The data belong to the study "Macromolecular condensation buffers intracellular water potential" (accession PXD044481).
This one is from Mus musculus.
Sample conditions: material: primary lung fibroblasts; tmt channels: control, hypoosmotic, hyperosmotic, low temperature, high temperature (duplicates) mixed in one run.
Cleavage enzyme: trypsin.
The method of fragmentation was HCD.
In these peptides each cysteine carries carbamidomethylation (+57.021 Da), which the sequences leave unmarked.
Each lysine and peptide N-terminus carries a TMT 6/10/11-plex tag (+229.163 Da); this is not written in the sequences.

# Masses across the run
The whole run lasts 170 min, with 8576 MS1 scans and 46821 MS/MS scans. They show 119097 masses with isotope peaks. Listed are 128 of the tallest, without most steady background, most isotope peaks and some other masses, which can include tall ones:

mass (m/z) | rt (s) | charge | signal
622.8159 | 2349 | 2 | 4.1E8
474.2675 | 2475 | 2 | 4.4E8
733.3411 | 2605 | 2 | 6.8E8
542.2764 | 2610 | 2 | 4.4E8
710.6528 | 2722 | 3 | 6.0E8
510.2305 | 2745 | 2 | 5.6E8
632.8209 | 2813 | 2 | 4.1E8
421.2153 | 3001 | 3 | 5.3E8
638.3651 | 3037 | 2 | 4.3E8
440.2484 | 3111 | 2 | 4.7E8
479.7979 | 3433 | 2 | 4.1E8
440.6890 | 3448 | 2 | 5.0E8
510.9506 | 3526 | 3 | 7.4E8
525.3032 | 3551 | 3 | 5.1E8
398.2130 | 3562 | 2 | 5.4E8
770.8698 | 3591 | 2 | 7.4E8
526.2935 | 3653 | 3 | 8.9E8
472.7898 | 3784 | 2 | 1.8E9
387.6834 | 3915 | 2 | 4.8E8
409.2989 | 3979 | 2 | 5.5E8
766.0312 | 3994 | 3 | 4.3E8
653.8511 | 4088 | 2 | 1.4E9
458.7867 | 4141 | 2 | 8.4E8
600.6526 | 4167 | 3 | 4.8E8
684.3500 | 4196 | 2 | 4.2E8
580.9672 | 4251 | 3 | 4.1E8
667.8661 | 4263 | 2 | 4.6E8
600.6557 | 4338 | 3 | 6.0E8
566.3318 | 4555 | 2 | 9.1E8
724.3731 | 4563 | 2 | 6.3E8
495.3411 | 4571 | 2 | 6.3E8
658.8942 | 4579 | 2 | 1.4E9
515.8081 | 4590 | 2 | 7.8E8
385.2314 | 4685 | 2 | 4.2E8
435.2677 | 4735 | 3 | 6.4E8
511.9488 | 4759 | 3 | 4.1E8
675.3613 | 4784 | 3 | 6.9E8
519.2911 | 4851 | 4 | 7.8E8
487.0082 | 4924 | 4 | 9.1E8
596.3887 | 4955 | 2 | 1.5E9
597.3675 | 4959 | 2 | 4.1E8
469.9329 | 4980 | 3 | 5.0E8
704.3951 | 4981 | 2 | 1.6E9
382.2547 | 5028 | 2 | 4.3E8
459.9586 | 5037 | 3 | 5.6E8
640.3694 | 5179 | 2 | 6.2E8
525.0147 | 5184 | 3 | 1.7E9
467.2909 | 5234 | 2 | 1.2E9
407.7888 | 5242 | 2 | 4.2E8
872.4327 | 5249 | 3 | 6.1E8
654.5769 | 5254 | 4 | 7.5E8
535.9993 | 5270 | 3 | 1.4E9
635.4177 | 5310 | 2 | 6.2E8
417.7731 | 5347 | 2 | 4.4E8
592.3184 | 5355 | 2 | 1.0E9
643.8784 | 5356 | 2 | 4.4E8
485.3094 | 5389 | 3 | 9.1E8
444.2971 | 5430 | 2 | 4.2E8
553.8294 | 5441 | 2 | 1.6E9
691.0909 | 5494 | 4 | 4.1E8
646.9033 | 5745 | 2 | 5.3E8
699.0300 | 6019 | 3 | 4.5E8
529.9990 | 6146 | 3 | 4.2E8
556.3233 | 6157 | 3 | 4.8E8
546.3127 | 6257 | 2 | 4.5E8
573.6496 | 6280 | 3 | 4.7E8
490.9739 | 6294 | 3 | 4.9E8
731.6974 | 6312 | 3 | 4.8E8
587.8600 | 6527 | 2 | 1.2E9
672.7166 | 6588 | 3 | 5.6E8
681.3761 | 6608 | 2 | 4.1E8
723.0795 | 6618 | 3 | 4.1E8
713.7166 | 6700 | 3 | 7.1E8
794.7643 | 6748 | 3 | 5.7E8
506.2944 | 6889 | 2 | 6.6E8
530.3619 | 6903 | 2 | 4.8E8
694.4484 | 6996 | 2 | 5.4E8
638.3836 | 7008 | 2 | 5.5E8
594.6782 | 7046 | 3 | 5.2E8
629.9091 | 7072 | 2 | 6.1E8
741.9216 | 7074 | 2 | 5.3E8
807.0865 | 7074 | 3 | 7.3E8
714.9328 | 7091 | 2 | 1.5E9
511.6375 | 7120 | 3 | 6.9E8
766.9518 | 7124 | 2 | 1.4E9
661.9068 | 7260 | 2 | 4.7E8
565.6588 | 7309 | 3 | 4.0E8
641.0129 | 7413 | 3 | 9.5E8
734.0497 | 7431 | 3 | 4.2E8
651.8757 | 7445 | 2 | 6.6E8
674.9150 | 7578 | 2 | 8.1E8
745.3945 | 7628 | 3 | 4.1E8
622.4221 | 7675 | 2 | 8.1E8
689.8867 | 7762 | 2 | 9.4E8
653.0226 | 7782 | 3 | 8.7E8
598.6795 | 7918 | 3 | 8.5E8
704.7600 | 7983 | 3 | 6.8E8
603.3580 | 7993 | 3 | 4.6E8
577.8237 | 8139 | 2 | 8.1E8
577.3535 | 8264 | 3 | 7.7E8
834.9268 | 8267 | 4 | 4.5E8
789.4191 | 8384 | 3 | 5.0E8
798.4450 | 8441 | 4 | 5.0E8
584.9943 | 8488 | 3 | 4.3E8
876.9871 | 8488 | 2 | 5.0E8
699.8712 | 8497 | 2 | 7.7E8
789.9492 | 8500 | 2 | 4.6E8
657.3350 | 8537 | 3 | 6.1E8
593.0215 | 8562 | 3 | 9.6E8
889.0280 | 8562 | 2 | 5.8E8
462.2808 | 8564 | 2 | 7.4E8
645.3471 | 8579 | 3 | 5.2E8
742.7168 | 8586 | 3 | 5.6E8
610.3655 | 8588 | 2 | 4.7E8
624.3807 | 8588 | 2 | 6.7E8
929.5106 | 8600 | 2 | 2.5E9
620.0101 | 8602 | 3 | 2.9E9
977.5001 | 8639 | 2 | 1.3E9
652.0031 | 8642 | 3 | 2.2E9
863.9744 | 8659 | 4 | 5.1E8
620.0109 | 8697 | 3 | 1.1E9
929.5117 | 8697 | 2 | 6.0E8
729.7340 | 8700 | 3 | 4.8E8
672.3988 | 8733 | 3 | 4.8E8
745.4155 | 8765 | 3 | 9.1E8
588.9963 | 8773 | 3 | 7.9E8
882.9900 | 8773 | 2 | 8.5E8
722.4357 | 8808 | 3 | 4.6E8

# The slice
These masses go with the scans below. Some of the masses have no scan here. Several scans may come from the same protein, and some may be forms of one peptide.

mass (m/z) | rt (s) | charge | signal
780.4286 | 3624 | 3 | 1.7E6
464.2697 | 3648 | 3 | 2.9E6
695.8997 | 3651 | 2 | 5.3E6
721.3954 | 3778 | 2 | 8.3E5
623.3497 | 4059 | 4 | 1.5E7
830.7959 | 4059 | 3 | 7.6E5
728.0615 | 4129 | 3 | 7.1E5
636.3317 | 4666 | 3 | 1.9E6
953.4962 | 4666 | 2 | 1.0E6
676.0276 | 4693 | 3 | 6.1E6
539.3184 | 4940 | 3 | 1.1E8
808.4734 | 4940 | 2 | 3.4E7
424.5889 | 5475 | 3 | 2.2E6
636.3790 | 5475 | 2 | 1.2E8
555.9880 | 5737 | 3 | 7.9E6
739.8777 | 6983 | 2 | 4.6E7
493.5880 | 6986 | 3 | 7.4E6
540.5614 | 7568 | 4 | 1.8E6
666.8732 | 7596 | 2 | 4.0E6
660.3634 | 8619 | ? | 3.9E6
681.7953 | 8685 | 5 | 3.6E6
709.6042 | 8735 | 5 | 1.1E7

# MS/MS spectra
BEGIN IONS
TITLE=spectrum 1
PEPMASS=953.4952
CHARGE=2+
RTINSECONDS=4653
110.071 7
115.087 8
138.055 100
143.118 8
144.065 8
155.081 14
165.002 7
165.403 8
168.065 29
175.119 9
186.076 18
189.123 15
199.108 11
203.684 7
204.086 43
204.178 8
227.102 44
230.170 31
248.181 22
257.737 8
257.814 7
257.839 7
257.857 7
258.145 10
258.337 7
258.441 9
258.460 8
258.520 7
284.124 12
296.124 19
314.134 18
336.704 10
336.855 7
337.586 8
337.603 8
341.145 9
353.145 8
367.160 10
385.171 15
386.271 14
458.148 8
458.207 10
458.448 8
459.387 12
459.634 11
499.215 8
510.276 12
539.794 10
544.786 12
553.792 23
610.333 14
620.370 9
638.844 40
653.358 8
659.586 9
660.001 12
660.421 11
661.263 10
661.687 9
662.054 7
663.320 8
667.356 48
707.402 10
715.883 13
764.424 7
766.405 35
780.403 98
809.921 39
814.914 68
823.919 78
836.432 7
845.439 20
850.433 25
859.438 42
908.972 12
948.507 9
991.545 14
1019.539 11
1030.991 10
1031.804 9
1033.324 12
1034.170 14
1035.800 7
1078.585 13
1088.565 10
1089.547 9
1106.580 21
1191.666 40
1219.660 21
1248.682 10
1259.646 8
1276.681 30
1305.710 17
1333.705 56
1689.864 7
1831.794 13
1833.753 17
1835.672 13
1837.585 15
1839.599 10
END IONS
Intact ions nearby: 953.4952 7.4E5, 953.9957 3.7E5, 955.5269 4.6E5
What each peak is: 189.123 y2 | 386.271 b1 | 620.370 b3 | 707.402 b4 | 764.424 b5 | 948.507 b7 | 1019.539 b8 | 1106.580 b9 | 553.792 b9^2 | 1219.660 b10 | 610.333 b10^2 | 1276.681 b11 | 638.844 b11^2 | 1333.705 b12 | 667.356 b12^2 | 715.883 b13^2 | 780.403 b14^2 | 823.919 b15^2 | 859.438 b16^2 | 908.972 b17^2 | 1088.565 b9-H2O | 1089.547 b9-NH3 | 544.786 b9-H2O^2 | 1259.646 b11-NH3 | 814.914 b15-H2O^2 | 850.433 b16-H2O^2 | 991.545 a8 | 1078.585 a9 | 1191.666 a10 | 1248.682 a11 | 1305.710 a12 | 155.081 int(GP) | 199.108 int(PE-CO) | 227.102 int(PE) | 258.145 int(SLG) | 284.124 int(GPE) | 296.124 int(PES-H2O) | 314.134 int(PES) | 341.145 int(GGPE) | 385.171 int(PESA) | 230.170 whole tag
Ranking:
  RYASGPSASLGGPESAVA - 99%
From: Plectin (Plec, Q9QXS1)

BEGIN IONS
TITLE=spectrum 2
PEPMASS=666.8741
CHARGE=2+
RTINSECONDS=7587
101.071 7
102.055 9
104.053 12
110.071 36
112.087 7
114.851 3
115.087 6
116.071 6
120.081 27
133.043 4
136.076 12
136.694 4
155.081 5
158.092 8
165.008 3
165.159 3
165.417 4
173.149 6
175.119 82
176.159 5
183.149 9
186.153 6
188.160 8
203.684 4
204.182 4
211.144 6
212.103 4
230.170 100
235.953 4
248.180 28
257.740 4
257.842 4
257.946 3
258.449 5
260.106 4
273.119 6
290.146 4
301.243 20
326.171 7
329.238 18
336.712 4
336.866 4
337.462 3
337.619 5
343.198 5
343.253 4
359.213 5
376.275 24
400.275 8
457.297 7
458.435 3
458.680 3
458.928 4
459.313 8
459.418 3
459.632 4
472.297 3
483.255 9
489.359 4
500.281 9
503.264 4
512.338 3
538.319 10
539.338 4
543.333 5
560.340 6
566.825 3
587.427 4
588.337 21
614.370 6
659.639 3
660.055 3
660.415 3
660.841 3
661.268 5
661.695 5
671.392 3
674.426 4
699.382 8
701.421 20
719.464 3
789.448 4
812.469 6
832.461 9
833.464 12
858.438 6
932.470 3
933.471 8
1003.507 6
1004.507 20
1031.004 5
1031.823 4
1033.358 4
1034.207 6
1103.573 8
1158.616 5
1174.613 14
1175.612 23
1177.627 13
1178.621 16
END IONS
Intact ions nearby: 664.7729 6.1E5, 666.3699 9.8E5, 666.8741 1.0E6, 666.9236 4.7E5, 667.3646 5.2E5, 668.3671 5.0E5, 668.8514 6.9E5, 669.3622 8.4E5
What each peak is: 175.119 y1 | 290.146 y2 | 500.281 y4 | 932.470 y8 | 1003.507 y9 | 329.238 b1 | 400.275 b2 | 457.297 b3 | 588.337 b4 | 701.421 b5 | 832.461 b6 | 158.092 y1-NH3 | 273.119 y2-NH3 | 483.255 y4-NH3 | 301.243 a1 | 560.340 a4 | 260.106 int(AGM) | 326.171 int(PLD) | 104.053 imm. M | 112.087 imm. R-NH3 | 230.170 whole tag | 833.464 b6+i | 933.471 y8+i | 1004.507 y9+i
Ranking:
  VAGMLMPLDR isolated at M+1 - 99%
From: Plectin (Plec, Q9QXS1)

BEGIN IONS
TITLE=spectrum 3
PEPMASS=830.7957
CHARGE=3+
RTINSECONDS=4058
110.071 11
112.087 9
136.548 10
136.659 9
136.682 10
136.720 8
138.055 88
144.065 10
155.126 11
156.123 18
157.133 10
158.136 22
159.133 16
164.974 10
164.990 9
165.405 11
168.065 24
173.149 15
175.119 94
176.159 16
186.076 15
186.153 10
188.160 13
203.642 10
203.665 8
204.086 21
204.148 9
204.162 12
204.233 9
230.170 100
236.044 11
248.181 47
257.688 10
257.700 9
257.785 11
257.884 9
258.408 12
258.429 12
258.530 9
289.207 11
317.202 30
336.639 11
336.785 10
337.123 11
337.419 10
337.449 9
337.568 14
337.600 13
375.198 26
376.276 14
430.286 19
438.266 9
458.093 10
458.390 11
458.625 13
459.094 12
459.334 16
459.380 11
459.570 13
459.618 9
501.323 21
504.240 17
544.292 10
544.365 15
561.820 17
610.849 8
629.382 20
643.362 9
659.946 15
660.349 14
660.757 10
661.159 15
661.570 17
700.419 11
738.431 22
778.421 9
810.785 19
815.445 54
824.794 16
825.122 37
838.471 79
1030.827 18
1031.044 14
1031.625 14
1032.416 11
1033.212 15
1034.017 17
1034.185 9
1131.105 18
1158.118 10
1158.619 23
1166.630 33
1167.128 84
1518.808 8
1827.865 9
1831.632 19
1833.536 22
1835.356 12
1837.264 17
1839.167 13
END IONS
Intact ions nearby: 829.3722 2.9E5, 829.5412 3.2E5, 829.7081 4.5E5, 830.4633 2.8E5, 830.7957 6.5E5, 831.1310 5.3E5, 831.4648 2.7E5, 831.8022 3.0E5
What each peak is: 175.119 y1 | 375.198 y3 | 504.240 y4 | 738.431 y8^2 | 838.471 y10^2 | 1031.044 y14^2 | 317.202 b1 | 430.286 b2 | 501.323 b3 | 629.382 b4 | 700.419 b5 | 815.445 b6 | 289.207 a1 | 824.794 parent-H2O^3 | 825.122 parent-NH3^3 | 112.087 imm. R-NH3 | 230.170 whole tag
Ranking:
  SLAQADAEKQKEEAER - 99%
From: Plectin (Plec, Q9QXS1)

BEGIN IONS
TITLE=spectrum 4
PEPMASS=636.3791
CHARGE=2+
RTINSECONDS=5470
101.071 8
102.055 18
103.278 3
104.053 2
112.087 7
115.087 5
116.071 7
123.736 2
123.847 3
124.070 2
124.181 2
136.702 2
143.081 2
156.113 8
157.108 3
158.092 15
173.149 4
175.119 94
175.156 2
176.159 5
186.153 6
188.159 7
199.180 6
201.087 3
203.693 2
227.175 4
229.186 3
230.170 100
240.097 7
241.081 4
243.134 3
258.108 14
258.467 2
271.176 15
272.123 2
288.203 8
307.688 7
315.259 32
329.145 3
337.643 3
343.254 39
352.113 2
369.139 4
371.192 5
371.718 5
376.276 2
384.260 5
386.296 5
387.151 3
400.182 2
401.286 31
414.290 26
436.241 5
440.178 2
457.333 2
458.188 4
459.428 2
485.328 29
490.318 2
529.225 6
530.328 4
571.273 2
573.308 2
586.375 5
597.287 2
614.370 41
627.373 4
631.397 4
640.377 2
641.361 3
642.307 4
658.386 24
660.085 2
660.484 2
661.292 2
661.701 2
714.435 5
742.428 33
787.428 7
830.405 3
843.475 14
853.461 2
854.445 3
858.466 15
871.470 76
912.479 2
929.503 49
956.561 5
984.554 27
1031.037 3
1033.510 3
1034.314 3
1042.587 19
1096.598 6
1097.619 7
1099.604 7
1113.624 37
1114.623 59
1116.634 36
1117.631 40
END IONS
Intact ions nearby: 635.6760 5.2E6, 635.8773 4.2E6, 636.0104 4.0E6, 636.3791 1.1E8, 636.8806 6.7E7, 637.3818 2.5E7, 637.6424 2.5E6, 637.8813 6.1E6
What each peak is: 175.119 y1 | 288.203 y2 | 401.286 y3 | 530.328 y4 | 658.386 y5 | 787.428 y6 | 858.466 y7 | 929.503 y8 | 343.254 b1 | 414.290 b2 | 485.328 b3 | 614.370 b4 | 742.428 b5 | 871.470 b6 | 984.554 b7 | 157.108 y1-H2O | 158.092 y1-NH3 | 271.176 y2-NH3 | 384.260 y3-NH3 | 640.377 y5-H2O | 641.361 y5-NH3 | 912.479 y8-NH3 | 853.461 b6-H2O | 854.445 b6-NH3 | 315.259 a1 | 386.296 a2 | 457.333 a3 | 586.375 a4 | 714.435 a5 | 843.475 a6 | 956.561 a7 | 627.373 parent-H2O^2 | 115.087 int(AA-CO) | 143.081 int(AA) | 199.180 int(LI-CO) | 201.087 int(AE) | 227.175 int(LI) | 240.097 int(EQ-H2O) | 243.134 int(EL) | 258.108 int(EQ) | 272.123 int(AAE) | 329.145 int(AEQ) | 369.139 int(EQE-H2O) | 371.192 int(QEL) | 387.151 int(EQE) | 400.182 int(AAEQ) | 458.188 int(AEQE) | 101.071 imm. Q | 102.055 imm. E | 112.087 imm. R-NH3 | 230.170 whole tag
Ranking:
  LAAEQELIR - 99%
From: Plectin (Plec, Q9QXS1)

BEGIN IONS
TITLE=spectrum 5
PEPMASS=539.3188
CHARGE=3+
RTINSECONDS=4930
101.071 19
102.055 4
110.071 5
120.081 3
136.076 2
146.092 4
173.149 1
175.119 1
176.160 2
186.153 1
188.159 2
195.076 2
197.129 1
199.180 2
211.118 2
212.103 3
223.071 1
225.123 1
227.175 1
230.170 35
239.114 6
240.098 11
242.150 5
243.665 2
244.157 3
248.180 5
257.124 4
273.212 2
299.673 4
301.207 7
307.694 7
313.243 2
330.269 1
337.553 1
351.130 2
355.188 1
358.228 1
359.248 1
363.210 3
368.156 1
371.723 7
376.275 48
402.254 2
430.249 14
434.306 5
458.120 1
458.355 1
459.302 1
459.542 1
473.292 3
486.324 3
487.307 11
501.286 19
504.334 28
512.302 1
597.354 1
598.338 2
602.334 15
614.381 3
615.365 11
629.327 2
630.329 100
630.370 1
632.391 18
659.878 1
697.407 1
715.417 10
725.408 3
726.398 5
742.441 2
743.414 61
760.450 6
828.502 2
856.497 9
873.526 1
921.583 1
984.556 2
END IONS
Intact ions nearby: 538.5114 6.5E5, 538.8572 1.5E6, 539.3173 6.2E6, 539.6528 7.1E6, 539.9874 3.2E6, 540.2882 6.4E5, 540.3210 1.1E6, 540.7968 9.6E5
What each peak is: 376.275 y1 | 504.334 y2 | 632.391 y3 | 760.450 y4 | 873.526 y5 | 301.207 b1 | 430.249 b2 | 501.286 b3 | 630.329 b4 | 743.414 b5 | 856.497 b6 | 984.556 b7 | 359.248 y1-NH3 | 486.324 y2-H2O | 487.307 y2-NH3 | 244.157 y2-NH3^2 | 614.381 y3-H2O | 615.365 y3-NH3 | 742.441 y4-H2O | 725.408 b5-H2O | 273.212 a1 | 402.254 a2 | 473.292 a3 | 602.334 a4 | 715.417 a5 | 828.502 a6 | 199.180 int(LL-CO) | 227.175 int(LL) | 242.150 int(LQ) | 257.124 int(QQ) | 101.071 imm. Q | 102.055 imm. E | 230.170 whole tag
Ranking:
  AEAELLQQQK - 99%
From: Plectin (Plec, Q9QXS1)

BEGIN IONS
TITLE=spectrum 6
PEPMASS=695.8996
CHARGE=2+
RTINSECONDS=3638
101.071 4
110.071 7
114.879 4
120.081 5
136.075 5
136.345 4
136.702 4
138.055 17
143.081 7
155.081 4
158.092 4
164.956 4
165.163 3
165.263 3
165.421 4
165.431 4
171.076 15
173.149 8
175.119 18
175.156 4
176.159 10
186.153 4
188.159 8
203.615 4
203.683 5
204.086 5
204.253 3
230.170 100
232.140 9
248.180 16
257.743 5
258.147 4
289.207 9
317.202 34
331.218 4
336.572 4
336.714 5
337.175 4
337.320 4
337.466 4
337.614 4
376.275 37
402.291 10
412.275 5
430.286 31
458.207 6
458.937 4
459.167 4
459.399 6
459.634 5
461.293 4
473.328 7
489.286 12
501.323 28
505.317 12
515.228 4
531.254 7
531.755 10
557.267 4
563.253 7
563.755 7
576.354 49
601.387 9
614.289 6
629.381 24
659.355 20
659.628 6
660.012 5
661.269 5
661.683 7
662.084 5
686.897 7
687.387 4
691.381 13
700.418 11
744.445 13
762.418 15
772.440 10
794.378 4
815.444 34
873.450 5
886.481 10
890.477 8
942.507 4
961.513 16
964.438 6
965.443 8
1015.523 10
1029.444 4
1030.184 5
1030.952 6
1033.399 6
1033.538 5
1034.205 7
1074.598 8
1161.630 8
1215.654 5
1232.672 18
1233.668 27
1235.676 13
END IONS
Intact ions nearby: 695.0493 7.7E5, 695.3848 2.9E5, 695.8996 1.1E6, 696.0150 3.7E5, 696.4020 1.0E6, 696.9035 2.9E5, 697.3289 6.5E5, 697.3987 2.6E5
Relative to scan 3, this peptide measures about 1099.58 Da lighter. Recurring here: scan 3's b1, b2, b3, b4, b5 and b6.
What each peak is: 376.275 y1 | 505.317 y2 | 576.354 y3 | 691.381 y4 | 762.418 y5 | 890.477 y6 | 961.513 y7 | 1074.598 y8 | 317.202 b1 | 430.286 b2 | 501.323 b3 | 629.381 b4 | 700.418 b5 | 815.444 b6 | 886.481 b7 | 1015.523 b8 | 873.450 y6-NH3 | 412.275 b2-H2O | 289.207 a1 | 402.291 a2 | 473.328 a3 | 601.387 a4 | 686.897 parent-H2O^2 | 687.387 parent-NH3^2 | 101.071 imm. Q | 230.170 whole tag
Ranking:
  SLAQADAEK - 99%
From: Plectin (Plec, Q9QXS1)

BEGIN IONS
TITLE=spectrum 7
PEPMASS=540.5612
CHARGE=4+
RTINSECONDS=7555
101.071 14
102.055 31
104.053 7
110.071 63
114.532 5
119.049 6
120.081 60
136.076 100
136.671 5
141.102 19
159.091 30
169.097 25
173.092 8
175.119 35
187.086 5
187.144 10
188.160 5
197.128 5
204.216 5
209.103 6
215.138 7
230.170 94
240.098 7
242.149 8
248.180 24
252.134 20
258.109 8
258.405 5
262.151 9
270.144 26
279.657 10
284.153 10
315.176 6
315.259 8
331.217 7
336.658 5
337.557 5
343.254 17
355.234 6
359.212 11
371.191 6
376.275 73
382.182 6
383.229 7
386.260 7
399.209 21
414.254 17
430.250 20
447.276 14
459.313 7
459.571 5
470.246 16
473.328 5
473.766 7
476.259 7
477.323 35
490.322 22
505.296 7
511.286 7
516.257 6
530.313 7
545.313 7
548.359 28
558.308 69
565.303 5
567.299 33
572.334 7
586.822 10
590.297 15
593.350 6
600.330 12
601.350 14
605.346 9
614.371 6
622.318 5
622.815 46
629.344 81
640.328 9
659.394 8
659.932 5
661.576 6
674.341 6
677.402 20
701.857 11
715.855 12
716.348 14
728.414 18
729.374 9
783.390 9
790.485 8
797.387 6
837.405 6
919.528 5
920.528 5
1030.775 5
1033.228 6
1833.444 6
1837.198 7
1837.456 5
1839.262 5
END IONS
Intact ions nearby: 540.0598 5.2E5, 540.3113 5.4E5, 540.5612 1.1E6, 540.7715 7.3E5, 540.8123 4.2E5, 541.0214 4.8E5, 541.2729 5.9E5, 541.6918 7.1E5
What each peak is: 376.275 y1 | 477.323 y2 | 548.359 y3 | 677.402 y4 | 790.485 y5 | 919.528 y6 | 359.212 b1 | 430.250 b2 | 558.308 b3 | 629.344 b4 | 728.414 b5 | 459.313 y2-H2O | 659.394 y4-H2O | 331.217 a1 | 530.313 a3 | 601.350 a4 | 252.134 int(PAT-H2O) | 270.144 int(PAT) | 371.191 int(LQE) | 383.229 int(PATL) | 511.286 int(PATLQ) | 640.328 int(PATLQE) | 101.071 imm. Q | 102.055 imm. E | 230.170 whole tag | 920.528 y6+i
Ranking:
  EAQAVPATLQELEATK isolated at M+2 - 99%
From: Plectin (Plec, Q9QXS1)

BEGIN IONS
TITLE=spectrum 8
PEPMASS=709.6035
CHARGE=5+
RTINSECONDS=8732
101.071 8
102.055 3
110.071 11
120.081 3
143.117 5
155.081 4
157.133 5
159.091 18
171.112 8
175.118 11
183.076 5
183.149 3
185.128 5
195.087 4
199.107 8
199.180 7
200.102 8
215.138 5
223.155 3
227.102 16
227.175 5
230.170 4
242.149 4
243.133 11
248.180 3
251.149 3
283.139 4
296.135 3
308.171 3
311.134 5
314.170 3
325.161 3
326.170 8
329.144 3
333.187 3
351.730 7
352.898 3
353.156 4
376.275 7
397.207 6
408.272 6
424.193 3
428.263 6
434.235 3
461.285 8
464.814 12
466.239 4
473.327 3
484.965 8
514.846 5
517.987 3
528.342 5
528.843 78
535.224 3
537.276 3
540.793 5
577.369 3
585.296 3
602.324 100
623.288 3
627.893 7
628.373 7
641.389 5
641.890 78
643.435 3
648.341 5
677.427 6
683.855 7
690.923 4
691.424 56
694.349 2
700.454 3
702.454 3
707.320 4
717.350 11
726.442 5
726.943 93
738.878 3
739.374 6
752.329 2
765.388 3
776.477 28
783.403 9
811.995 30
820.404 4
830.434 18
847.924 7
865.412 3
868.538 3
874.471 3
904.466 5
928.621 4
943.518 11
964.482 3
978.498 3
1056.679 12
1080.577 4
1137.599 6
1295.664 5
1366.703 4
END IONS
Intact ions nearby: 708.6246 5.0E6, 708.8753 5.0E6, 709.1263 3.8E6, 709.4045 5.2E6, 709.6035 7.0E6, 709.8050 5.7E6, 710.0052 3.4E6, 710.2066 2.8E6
What each peak is: 175.118 y1 | 333.187 y3 | 434.235 y4 | 602.324 y6 | 717.350 y7 | 830.434 y8 | 943.518 y9 | 1080.577 y10 | 540.793 y10^2 | 1137.599 y11 | 1295.664 y13 | 648.341 y13^2 | 1366.703 y14 | 683.855 y14^2 | 783.403 y16^2 | 847.924 y17^2 | 904.466 y18^2 | 702.454 b2 | 351.730 b2^2 | 408.272 b3^2 | 928.621 b4 | 464.814 b4^2 | 1056.679 b5 | 528.843 b5^2 | 577.369 b6^2 | 641.890 b7^2 | 691.424 b8^2 | 726.943 b9^2 | 776.477 b10^2 | 811.995 b11^2 | 868.538 b12^2 | 585.296 y6-NH3 | 738.878 y15-H2O^2 | 739.374 y15-NH3^2 | 143.117 int(VA-CO) | 157.133 int(AL-CO) | 171.112 int(VA) | 185.128 int(AL) | 195.087 int(GH) | 199.107 int(PE-CO) | 199.180 int(LL-CO) | 200.102 int(AQ) | 215.138 int(LE-CO) | 223.155 int(HI-CO) | 227.102 int(PE) | 227.175 int(LL) | 242.149 int(LQ) | 243.133 int(LE) | 251.149 int(HI) | 296.135 int(TGH) | 308.171 int(GHI) | 311.134 int(EAQ-H2O) | 314.170 int(LEA) | 326.170 int(PEV) | 329.144 int(EAQ) | 353.156 int(GTGH) | 397.207 int(PEVA) | 101.071 imm. Q | 102.055 imm. E | 110.071 imm. H | 230.170 whole tag
Ranking:
  KDLLQPEVAVALLEAQAGTGHIIDPATSAR isolated at M+1 - 99%
From: Plectin (Plec, Q9QXS1)

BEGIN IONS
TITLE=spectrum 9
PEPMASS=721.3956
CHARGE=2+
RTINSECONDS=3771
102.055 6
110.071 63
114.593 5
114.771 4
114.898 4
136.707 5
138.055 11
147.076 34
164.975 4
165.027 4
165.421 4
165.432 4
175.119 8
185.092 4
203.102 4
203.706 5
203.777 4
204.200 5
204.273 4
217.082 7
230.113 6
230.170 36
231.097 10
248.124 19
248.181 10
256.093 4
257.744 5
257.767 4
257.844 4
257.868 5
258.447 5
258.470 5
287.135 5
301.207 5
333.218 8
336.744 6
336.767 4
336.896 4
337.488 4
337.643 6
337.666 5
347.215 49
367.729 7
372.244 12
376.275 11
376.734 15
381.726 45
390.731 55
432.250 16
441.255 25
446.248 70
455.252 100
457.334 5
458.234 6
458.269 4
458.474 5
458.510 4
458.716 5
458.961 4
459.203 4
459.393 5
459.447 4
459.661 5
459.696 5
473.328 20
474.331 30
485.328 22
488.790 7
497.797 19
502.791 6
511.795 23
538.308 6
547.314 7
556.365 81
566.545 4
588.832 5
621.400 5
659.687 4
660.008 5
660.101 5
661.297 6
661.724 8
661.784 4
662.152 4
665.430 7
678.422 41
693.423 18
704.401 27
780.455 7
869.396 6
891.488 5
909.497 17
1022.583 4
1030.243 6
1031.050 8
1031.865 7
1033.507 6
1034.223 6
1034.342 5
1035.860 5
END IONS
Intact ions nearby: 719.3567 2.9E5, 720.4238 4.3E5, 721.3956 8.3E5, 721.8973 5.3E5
What each peak is: 147.076 y1 | 248.124 y2 | 301.207 b1 | 372.244 b2 | 485.328 b3 | 556.365 b4 | 693.423 b5 | 780.455 b6 | 390.731 b6^2 | 909.497 b7 | 455.252 b7^2 | 1022.583 b8 | 511.795 b8^2 | 547.314 b9^2 | 230.113 y2-H2O | 231.097 y2-NH3 | 869.396 y8-NH3 | 381.726 b6-H2O^2 | 891.488 b7-H2O | 446.248 b7-H2O^2 | 502.791 b8-H2O^2 | 538.308 b9-H2O^2 | 588.832 b10-H2O^2 | 457.334 a3 | 665.430 a5 | 185.092 int(TT-H2O) | 203.102 int(TT) | 217.082 int(SE) | 102.055 imm. E | 110.071 imm. H | 230.170 whole tag
Ranking:
  AALAHSEIATTQ - 99%
From: Plectin (Plec, Q9QXS1)

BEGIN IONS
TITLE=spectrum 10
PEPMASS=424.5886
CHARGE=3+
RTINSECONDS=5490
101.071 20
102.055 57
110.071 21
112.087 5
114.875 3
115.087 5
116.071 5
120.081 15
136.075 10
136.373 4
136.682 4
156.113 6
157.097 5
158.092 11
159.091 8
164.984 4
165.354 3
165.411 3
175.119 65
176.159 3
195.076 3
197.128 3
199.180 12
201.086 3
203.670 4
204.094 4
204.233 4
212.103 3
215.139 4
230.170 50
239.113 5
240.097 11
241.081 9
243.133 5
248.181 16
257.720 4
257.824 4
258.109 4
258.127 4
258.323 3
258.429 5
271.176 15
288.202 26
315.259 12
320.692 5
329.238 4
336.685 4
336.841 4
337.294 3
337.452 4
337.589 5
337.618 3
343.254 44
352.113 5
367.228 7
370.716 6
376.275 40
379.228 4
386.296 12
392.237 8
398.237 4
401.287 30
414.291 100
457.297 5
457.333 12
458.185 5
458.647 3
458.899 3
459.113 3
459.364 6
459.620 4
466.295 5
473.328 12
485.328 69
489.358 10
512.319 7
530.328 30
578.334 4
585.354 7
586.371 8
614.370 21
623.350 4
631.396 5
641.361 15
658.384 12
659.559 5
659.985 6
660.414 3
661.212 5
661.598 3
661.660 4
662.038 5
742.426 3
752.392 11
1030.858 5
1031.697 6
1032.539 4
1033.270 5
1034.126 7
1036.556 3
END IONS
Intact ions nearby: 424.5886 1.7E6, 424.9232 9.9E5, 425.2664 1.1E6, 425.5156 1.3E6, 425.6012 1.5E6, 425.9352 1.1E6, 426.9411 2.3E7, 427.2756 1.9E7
Same neutral mass as scan 4, at another charge and at about the same time. Recurring here: scan 4's b3, b4, b5, y1, y2, y3, y4 and y5.
What each peak is: 175.119 y1 | 288.202 y2 | 401.287 y3 | 530.328 y4 | 658.384 y5 | 343.254 b1 | 414.291 b2 | 485.328 b3 | 614.370 b4 | 742.426 b5 | 158.092 y1-NH3 | 271.176 y2-NH3 | 512.319 y4-H2O | 641.361 y5-NH3 | 320.692 y5-H2O^2 | 315.259 a1 | 386.296 a2 | 457.333 a3 | 586.371 a4 | 201.086 int(AE) | 215.139 int(EL-CO) | 240.097 int(EQ-H2O) | 243.133 int(EL) | 258.109 int(EQ) | 458.185 int(AEQE) | 101.071 imm. Q | 102.055 imm. E | 112.087 imm. R-NH3 | 230.170 whole tag
Ranking:
  LAAEQELIR - 99%
From: Plectin (Plec, Q9QXS1)

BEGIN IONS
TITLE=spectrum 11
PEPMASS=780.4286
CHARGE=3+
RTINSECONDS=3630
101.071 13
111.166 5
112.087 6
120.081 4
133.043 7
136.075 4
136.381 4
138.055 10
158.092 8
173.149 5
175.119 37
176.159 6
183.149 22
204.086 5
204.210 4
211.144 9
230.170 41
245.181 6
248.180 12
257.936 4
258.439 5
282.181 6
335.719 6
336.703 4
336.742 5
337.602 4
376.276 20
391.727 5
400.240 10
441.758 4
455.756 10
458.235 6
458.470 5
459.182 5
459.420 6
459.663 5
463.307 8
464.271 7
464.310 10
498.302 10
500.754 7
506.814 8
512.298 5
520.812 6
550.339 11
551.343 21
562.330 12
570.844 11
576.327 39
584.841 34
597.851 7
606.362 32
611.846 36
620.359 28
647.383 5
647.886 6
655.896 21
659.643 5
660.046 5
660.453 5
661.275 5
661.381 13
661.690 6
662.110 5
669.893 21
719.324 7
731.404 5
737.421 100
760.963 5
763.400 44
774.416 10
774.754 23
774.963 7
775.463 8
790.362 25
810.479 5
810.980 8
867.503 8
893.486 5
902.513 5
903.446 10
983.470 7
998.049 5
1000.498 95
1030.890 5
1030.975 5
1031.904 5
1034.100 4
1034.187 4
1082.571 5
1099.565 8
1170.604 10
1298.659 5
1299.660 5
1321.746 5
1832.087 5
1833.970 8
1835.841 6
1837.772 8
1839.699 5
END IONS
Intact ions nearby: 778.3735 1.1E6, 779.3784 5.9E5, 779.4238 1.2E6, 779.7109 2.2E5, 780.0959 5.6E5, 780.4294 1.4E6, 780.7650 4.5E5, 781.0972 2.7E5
What each peak is: 175.119 y1 | 719.324 y6 | 790.362 y7 | 903.446 y8 | 1000.498 y9 | 500.754 y9^2 | 1099.565 y10 | 1170.604 y11 | 1298.659 y12 | 335.719 b3^2 | 400.240 b4^2 | 464.271 b5^2 | 520.812 b6^2 | 584.841 b7^2 | 620.359 b8^2 | 669.893 b9^2 | 774.963 b11^2 | 810.479 b12^2 | 867.503 b13^2 | 158.092 y1-NH3 | 983.470 y9-NH3 | 391.727 b4-NH3^2 | 455.756 b5-NH3^2 | 512.298 b6-NH3^2 | 576.327 b7-NH3^2 | 611.846 b8-NH3^2 | 1321.746 b9-NH3 | 661.381 b9-NH3^2 | 774.416 parent-NH3^3 | 183.149 int(PI-CO) | 211.144 int(PI) | 282.181 int(PIA) | 101.071 imm. Q | 112.087 imm. R-NH3 | 133.043 imm. C(cam) | 230.170 whole tag | 774.754 parent-NH3^3+i | 775.463 b11^2+i | 810.980 b12^2+i | 1299.660 y12+i
Ranking:
  RRQEQIQAVPIANCQAAR isolated at M+1 - 99%
From: Plectin (Plec, Q9QXS1)

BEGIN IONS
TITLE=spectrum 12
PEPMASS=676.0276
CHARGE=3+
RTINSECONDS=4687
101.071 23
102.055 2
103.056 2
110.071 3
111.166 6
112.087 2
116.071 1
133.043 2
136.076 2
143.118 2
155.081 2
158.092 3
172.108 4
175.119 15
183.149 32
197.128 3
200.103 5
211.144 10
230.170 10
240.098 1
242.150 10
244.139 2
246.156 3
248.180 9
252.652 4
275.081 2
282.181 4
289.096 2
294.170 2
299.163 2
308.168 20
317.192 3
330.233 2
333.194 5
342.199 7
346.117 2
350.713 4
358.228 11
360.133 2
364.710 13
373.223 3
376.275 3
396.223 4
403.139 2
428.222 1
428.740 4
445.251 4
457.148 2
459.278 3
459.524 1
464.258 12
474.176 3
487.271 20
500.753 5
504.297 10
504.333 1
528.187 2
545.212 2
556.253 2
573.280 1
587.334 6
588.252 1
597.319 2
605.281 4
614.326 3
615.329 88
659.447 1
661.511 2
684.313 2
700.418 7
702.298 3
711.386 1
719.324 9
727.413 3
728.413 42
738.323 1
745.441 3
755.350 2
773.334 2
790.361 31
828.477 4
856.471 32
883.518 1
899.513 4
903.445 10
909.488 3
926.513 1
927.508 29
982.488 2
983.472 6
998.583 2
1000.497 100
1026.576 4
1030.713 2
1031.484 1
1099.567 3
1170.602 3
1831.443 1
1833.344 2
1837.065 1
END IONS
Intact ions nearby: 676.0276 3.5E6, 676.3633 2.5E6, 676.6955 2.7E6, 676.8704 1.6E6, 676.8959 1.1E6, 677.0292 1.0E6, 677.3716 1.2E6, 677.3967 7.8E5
What each peak is: 175.119 y1 | 246.156 y2 | 317.192 y3 | 445.251 y4 | 605.281 y5 | 719.324 y6 | 790.361 y7 | 903.445 y8 | 1000.497 y9 | 500.753 y9^2 | 1099.567 y10 | 1170.602 y11 | 358.228 b1 | 487.271 b2 | 615.329 b3 | 728.413 b4 | 856.471 b5 | 927.508 b6 | 1026.576 b7 | 158.092 y1-NH3 | 428.222 y4-NH3 | 588.252 y5-NH3 | 702.298 y6-NH3 | 773.334 y7-NH3 | 983.472 y9-NH3 | 597.319 b3-H2O | 711.386 b4-NH3 | 330.233 a1 | 459.278 a2 | 587.334 a3 | 700.418 a4 | 828.477 a5 | 899.513 a6 | 998.583 a7 | 172.108 int(QA-CO) | 183.149 int(PI-CO) | 197.128 int(VP) | 200.103 int(QA) | 211.144 int(PI) | 242.150 int(QI) | 275.081 int(NC) | 282.181 int(PIA) | 289.096 int(CQ) | 346.117 int(ANC) | 360.133 int(CQA) | 396.223 int(QAVP) | 403.139 int(NCQ) | 474.176 int(ANCQ) | 556.253 int(PIANC) | 684.313 int(PIANCQ) | 101.071 imm. Q | 102.055 imm. E | 112.087 imm. R-NH3 | 133.043 imm. C(cam) | 230.170 whole tag
Ranking:
  QEQIQAVPIANCQAAR - 99%
From: Plectin (Plec, Q9QXS1)

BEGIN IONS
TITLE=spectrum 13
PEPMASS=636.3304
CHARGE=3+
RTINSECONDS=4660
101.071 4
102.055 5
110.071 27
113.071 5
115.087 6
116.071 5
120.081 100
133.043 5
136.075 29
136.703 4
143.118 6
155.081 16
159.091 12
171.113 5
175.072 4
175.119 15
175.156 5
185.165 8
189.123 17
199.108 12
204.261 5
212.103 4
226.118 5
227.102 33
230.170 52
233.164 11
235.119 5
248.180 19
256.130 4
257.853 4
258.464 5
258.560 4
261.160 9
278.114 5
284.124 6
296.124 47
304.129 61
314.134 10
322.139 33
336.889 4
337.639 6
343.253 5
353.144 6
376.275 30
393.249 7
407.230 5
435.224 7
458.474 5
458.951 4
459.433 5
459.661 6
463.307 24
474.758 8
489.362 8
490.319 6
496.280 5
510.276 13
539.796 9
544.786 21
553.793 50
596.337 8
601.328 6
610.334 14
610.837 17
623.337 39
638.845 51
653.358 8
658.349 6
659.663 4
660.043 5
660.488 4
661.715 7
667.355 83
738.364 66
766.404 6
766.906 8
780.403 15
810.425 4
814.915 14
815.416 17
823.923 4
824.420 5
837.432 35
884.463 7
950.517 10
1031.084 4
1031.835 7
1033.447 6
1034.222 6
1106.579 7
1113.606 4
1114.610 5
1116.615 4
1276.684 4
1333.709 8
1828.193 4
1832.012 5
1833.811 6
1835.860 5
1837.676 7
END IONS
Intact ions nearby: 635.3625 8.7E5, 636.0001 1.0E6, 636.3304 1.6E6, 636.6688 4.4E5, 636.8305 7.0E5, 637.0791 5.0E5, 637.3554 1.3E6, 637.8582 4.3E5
What each peak is: 189.123 y2 | 474.758 b7^2 | 510.276 b8^2 | 1106.579 b9 | 553.793 b9^2 | 610.334 b10^2 | 1276.684 b11 | 638.845 b11^2 | 1333.709 b12 | 667.355 b12^2 | 780.403 b14^2 | 823.923 b15^2 | 171.113 y2-H2O | 544.786 b9-H2O^2 | 601.328 b10-H2O^2 | 658.349 b12-H2O^2 | 814.915 b15-H2O^2 | 212.103 int(GGP) | 256.130 int(PSA) | 284.124 int(GPE) | 296.124 int(PES-H2O) | 304.129 int(YAS-H2O) | 314.134 int(PES) | 322.139 int(YAS) | 102.055 imm. E | 136.075 imm. Y | 230.170 whole tag | 610.837 b10^2+i | 815.416 b15-H2O^2+i | 824.420 b15^2+i
Ranking:
  RYASGPSASLGGPESAVA isolated at M+1 - 90%
From: Plectin (Plec, Q9QXS1)

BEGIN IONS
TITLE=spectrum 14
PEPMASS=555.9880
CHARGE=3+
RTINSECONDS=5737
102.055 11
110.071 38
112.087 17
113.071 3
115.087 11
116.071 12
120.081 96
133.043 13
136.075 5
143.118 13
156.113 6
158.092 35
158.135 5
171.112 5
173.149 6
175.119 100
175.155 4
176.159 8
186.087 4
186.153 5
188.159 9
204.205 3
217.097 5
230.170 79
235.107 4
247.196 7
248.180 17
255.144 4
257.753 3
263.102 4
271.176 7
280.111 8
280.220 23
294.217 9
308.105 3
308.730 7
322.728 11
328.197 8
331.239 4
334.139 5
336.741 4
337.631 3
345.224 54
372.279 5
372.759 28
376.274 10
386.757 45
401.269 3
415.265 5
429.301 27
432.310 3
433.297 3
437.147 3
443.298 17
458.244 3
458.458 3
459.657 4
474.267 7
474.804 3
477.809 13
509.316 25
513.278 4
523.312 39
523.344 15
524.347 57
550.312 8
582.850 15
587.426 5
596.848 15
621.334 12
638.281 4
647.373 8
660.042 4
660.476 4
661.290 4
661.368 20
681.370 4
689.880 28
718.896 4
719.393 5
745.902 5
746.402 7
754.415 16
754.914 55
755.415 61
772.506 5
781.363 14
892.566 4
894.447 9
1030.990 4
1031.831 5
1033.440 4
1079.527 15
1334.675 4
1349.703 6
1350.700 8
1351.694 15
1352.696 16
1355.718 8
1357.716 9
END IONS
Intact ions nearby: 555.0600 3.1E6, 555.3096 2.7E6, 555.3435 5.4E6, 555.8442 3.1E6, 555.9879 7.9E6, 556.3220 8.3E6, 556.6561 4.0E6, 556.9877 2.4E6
What each peak is: 175.119 y1 | 345.224 y3 | 474.267 y4 | 621.334 y5 | 781.363 y6 | 894.447 y7 | 1079.527 y9 | 587.426 b1 | 294.217 b1^2 | 322.728 b2^2 | 772.506 b3 | 386.757 b3^2 | 443.298 b4^2 | 523.312 b5^2 | 596.848 b6^2 | 661.368 b7^2 | 689.880 b8^2 | 158.092 y1-NH3 | 271.176 y2-NH3 | 328.197 y3-NH3 | 681.370 b8-NH3^2 | 550.312 parent-NH3^3 | 334.139 int(FEG) | 437.147 int(CFE) | 102.055 imm. E | 112.087 imm. R-NH3 | 120.081 imm. F | 133.043 imm. C(cam) | 230.170 whole tag
Ranking:
  KGQLCFEGLR - 99%
From: Plectin (Plec, Q9QXS1)

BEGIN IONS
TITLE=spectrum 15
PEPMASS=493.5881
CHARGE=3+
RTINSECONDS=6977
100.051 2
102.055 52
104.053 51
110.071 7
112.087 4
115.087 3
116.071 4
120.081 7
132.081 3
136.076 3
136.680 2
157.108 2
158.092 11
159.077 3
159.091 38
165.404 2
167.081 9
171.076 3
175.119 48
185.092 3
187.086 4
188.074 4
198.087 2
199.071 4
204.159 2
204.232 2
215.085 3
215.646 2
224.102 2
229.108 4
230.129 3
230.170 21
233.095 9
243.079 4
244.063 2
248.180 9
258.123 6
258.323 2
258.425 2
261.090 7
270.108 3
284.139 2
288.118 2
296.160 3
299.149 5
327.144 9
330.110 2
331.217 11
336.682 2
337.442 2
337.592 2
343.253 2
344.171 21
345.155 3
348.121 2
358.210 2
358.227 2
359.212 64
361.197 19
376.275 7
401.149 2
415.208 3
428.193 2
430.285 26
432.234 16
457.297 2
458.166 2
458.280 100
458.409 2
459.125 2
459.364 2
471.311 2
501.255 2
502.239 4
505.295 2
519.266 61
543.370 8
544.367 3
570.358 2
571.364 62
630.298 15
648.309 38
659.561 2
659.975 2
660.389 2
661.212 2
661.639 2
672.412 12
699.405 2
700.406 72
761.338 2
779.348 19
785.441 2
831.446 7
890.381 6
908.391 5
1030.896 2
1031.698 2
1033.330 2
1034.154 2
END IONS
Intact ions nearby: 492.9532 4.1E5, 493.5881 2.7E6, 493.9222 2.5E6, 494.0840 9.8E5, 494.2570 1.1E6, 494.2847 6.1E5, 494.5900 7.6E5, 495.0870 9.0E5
What each peak is: 175.119 y1 | 361.197 y2 | 432.234 y3 | 519.266 y4 | 648.309 y5 | 779.348 y6 | 908.391 y7 | 359.212 b1 | 458.280 b2 | 571.364 b3 | 700.406 b4 | 831.446 b5 | 157.108 y1-H2O | 158.092 y1-NH3 | 344.171 y2-NH3 | 415.208 y3-NH3 | 501.255 y4-H2O | 502.239 y4-NH3 | 630.298 y5-H2O | 761.338 y6-H2O | 890.381 y7-H2O | 331.217 a1 | 430.285 a2 | 543.370 a3 | 672.412 a4 | 159.077 int(SA) | 230.129 int(AW-CO) | 233.095 int(EM-CO) | 243.079 int(EM-H2O) | 258.123 int(AW) | 261.090 int(EM) | 270.108 int(ESA-H2O) | 288.118 int(ESA) | 327.144 int(SAW-H2O) | 330.110 int(MES-H2O) | 345.155 int(SAW) | 348.121 int(MES) | 102.055 imm. E | 104.053 imm. M | 112.087 imm. R-NH3 | 159.091 imm. W | 230.170 whole tag
Ranking:
  EVLEMESAWR - 99%
From: Plectin (Plec, Q9QXS1)

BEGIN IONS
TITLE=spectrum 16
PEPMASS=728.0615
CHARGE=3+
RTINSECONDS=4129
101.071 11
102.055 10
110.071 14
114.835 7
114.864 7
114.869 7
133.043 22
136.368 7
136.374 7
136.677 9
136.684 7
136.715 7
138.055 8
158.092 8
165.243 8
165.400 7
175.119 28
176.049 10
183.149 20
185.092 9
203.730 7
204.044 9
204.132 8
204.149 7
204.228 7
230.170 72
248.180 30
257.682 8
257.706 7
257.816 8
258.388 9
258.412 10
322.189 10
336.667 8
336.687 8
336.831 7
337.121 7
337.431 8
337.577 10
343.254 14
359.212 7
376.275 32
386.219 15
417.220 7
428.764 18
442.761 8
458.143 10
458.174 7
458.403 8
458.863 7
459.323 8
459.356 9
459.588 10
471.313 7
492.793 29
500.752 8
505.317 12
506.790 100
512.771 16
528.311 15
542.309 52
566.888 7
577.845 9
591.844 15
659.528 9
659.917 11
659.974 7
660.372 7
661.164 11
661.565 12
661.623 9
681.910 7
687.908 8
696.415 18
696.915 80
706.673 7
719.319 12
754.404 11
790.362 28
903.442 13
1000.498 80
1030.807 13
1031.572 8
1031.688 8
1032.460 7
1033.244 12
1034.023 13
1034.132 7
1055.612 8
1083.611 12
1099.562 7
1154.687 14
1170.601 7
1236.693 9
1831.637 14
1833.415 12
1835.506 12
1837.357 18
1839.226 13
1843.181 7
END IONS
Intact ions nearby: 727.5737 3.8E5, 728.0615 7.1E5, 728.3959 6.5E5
Against scan 12, this peptide measures about 156.10 Da heavier. Shared peaks include that scan's y1, y6, y7, y8, y9, y9^2, y10 and y11. Shifted by that mass: scan 12's b6 to 1083.611 (b7 here).
What each peak is: 175.119 y1 | 719.319 y6 | 790.362 y7 | 903.442 y8 | 1000.498 y9 | 500.752 y9^2 | 1099.562 y10 | 1170.601 y11 | 322.189 b3^2 | 386.219 b4^2 | 442.761 b5^2 | 506.790 b6^2 | 1083.611 b7 | 542.309 b7^2 | 591.844 b8^2 | 696.915 b10^2 | 158.092 y1-NH3 | 754.404 b4-NH3 | 687.908 b10-H2O^2 | 1055.612 a7 | 101.071 imm. Q | 102.055 imm. E | 133.043 imm. C(cam) | 230.170 whole tag
Ranking:
  RQEQIQAVPIANCQAAR - 99%
From: Plectin (Plec, Q9QXS1)

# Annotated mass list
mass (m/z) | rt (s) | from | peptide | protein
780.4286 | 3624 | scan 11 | RRQEQIQAVPIANCQAAR isolated at M+1 | Plec
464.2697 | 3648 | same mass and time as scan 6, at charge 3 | SLAQADAEK | Plec
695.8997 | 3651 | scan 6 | SLAQADAEK | Plec
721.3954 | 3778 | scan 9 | AALAHSEIATTQ | Plec
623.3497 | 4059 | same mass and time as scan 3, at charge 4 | SLAQADAEKQKEEAER | Plec
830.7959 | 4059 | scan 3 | SLAQADAEKQKEEAER | Plec
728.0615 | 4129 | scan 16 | RQEQIQAVPIANCQAAR | Plec
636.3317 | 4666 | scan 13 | RYASGPSASLGGPESAVA isolated at M+1 | Plec
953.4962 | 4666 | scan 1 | RYASGPSASLGGPESAVA | Plec
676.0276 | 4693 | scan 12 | QEQIQAVPIANCQAAR | Plec
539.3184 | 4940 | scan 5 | AEAELLQQQK | Plec
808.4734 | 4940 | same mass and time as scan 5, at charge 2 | AEAELLQQQK | Plec
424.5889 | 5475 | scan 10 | LAAEQELIR | Plec
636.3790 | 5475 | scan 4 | LAAEQELIR | Plec
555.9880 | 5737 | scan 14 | KGQLCFEGLR | Plec
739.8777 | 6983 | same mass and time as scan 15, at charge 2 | EVLEMESAWR | Plec
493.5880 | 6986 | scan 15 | EVLEMESAWR | Plec
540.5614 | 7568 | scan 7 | EAQAVPATLQELEATK isolated at M+2 | Plec
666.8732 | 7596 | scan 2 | VAGMLMPLDR isolated at M+1 | Plec
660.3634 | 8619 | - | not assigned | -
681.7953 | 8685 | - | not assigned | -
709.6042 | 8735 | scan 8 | KDLLQPEVAVALLEAQAGTGHIIDPATSAR isolated at M+1 | Plec

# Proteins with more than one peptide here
- Scans 1, 2, 3, 4, 5, 6, 7, 8, 9, 10, 11, 12, 13, 14, 15 and 16: 14 peptides of Plectin (Plec, Q9QXS1). These scans cover residues 2-11, 1259-1274, 1373-1390, 1801-1816, 1854-1862, 2472-2481, 2752-2763, 3113-3122, 3190-3219, 3819-3828 and 4674-4691 of its 4691 residues.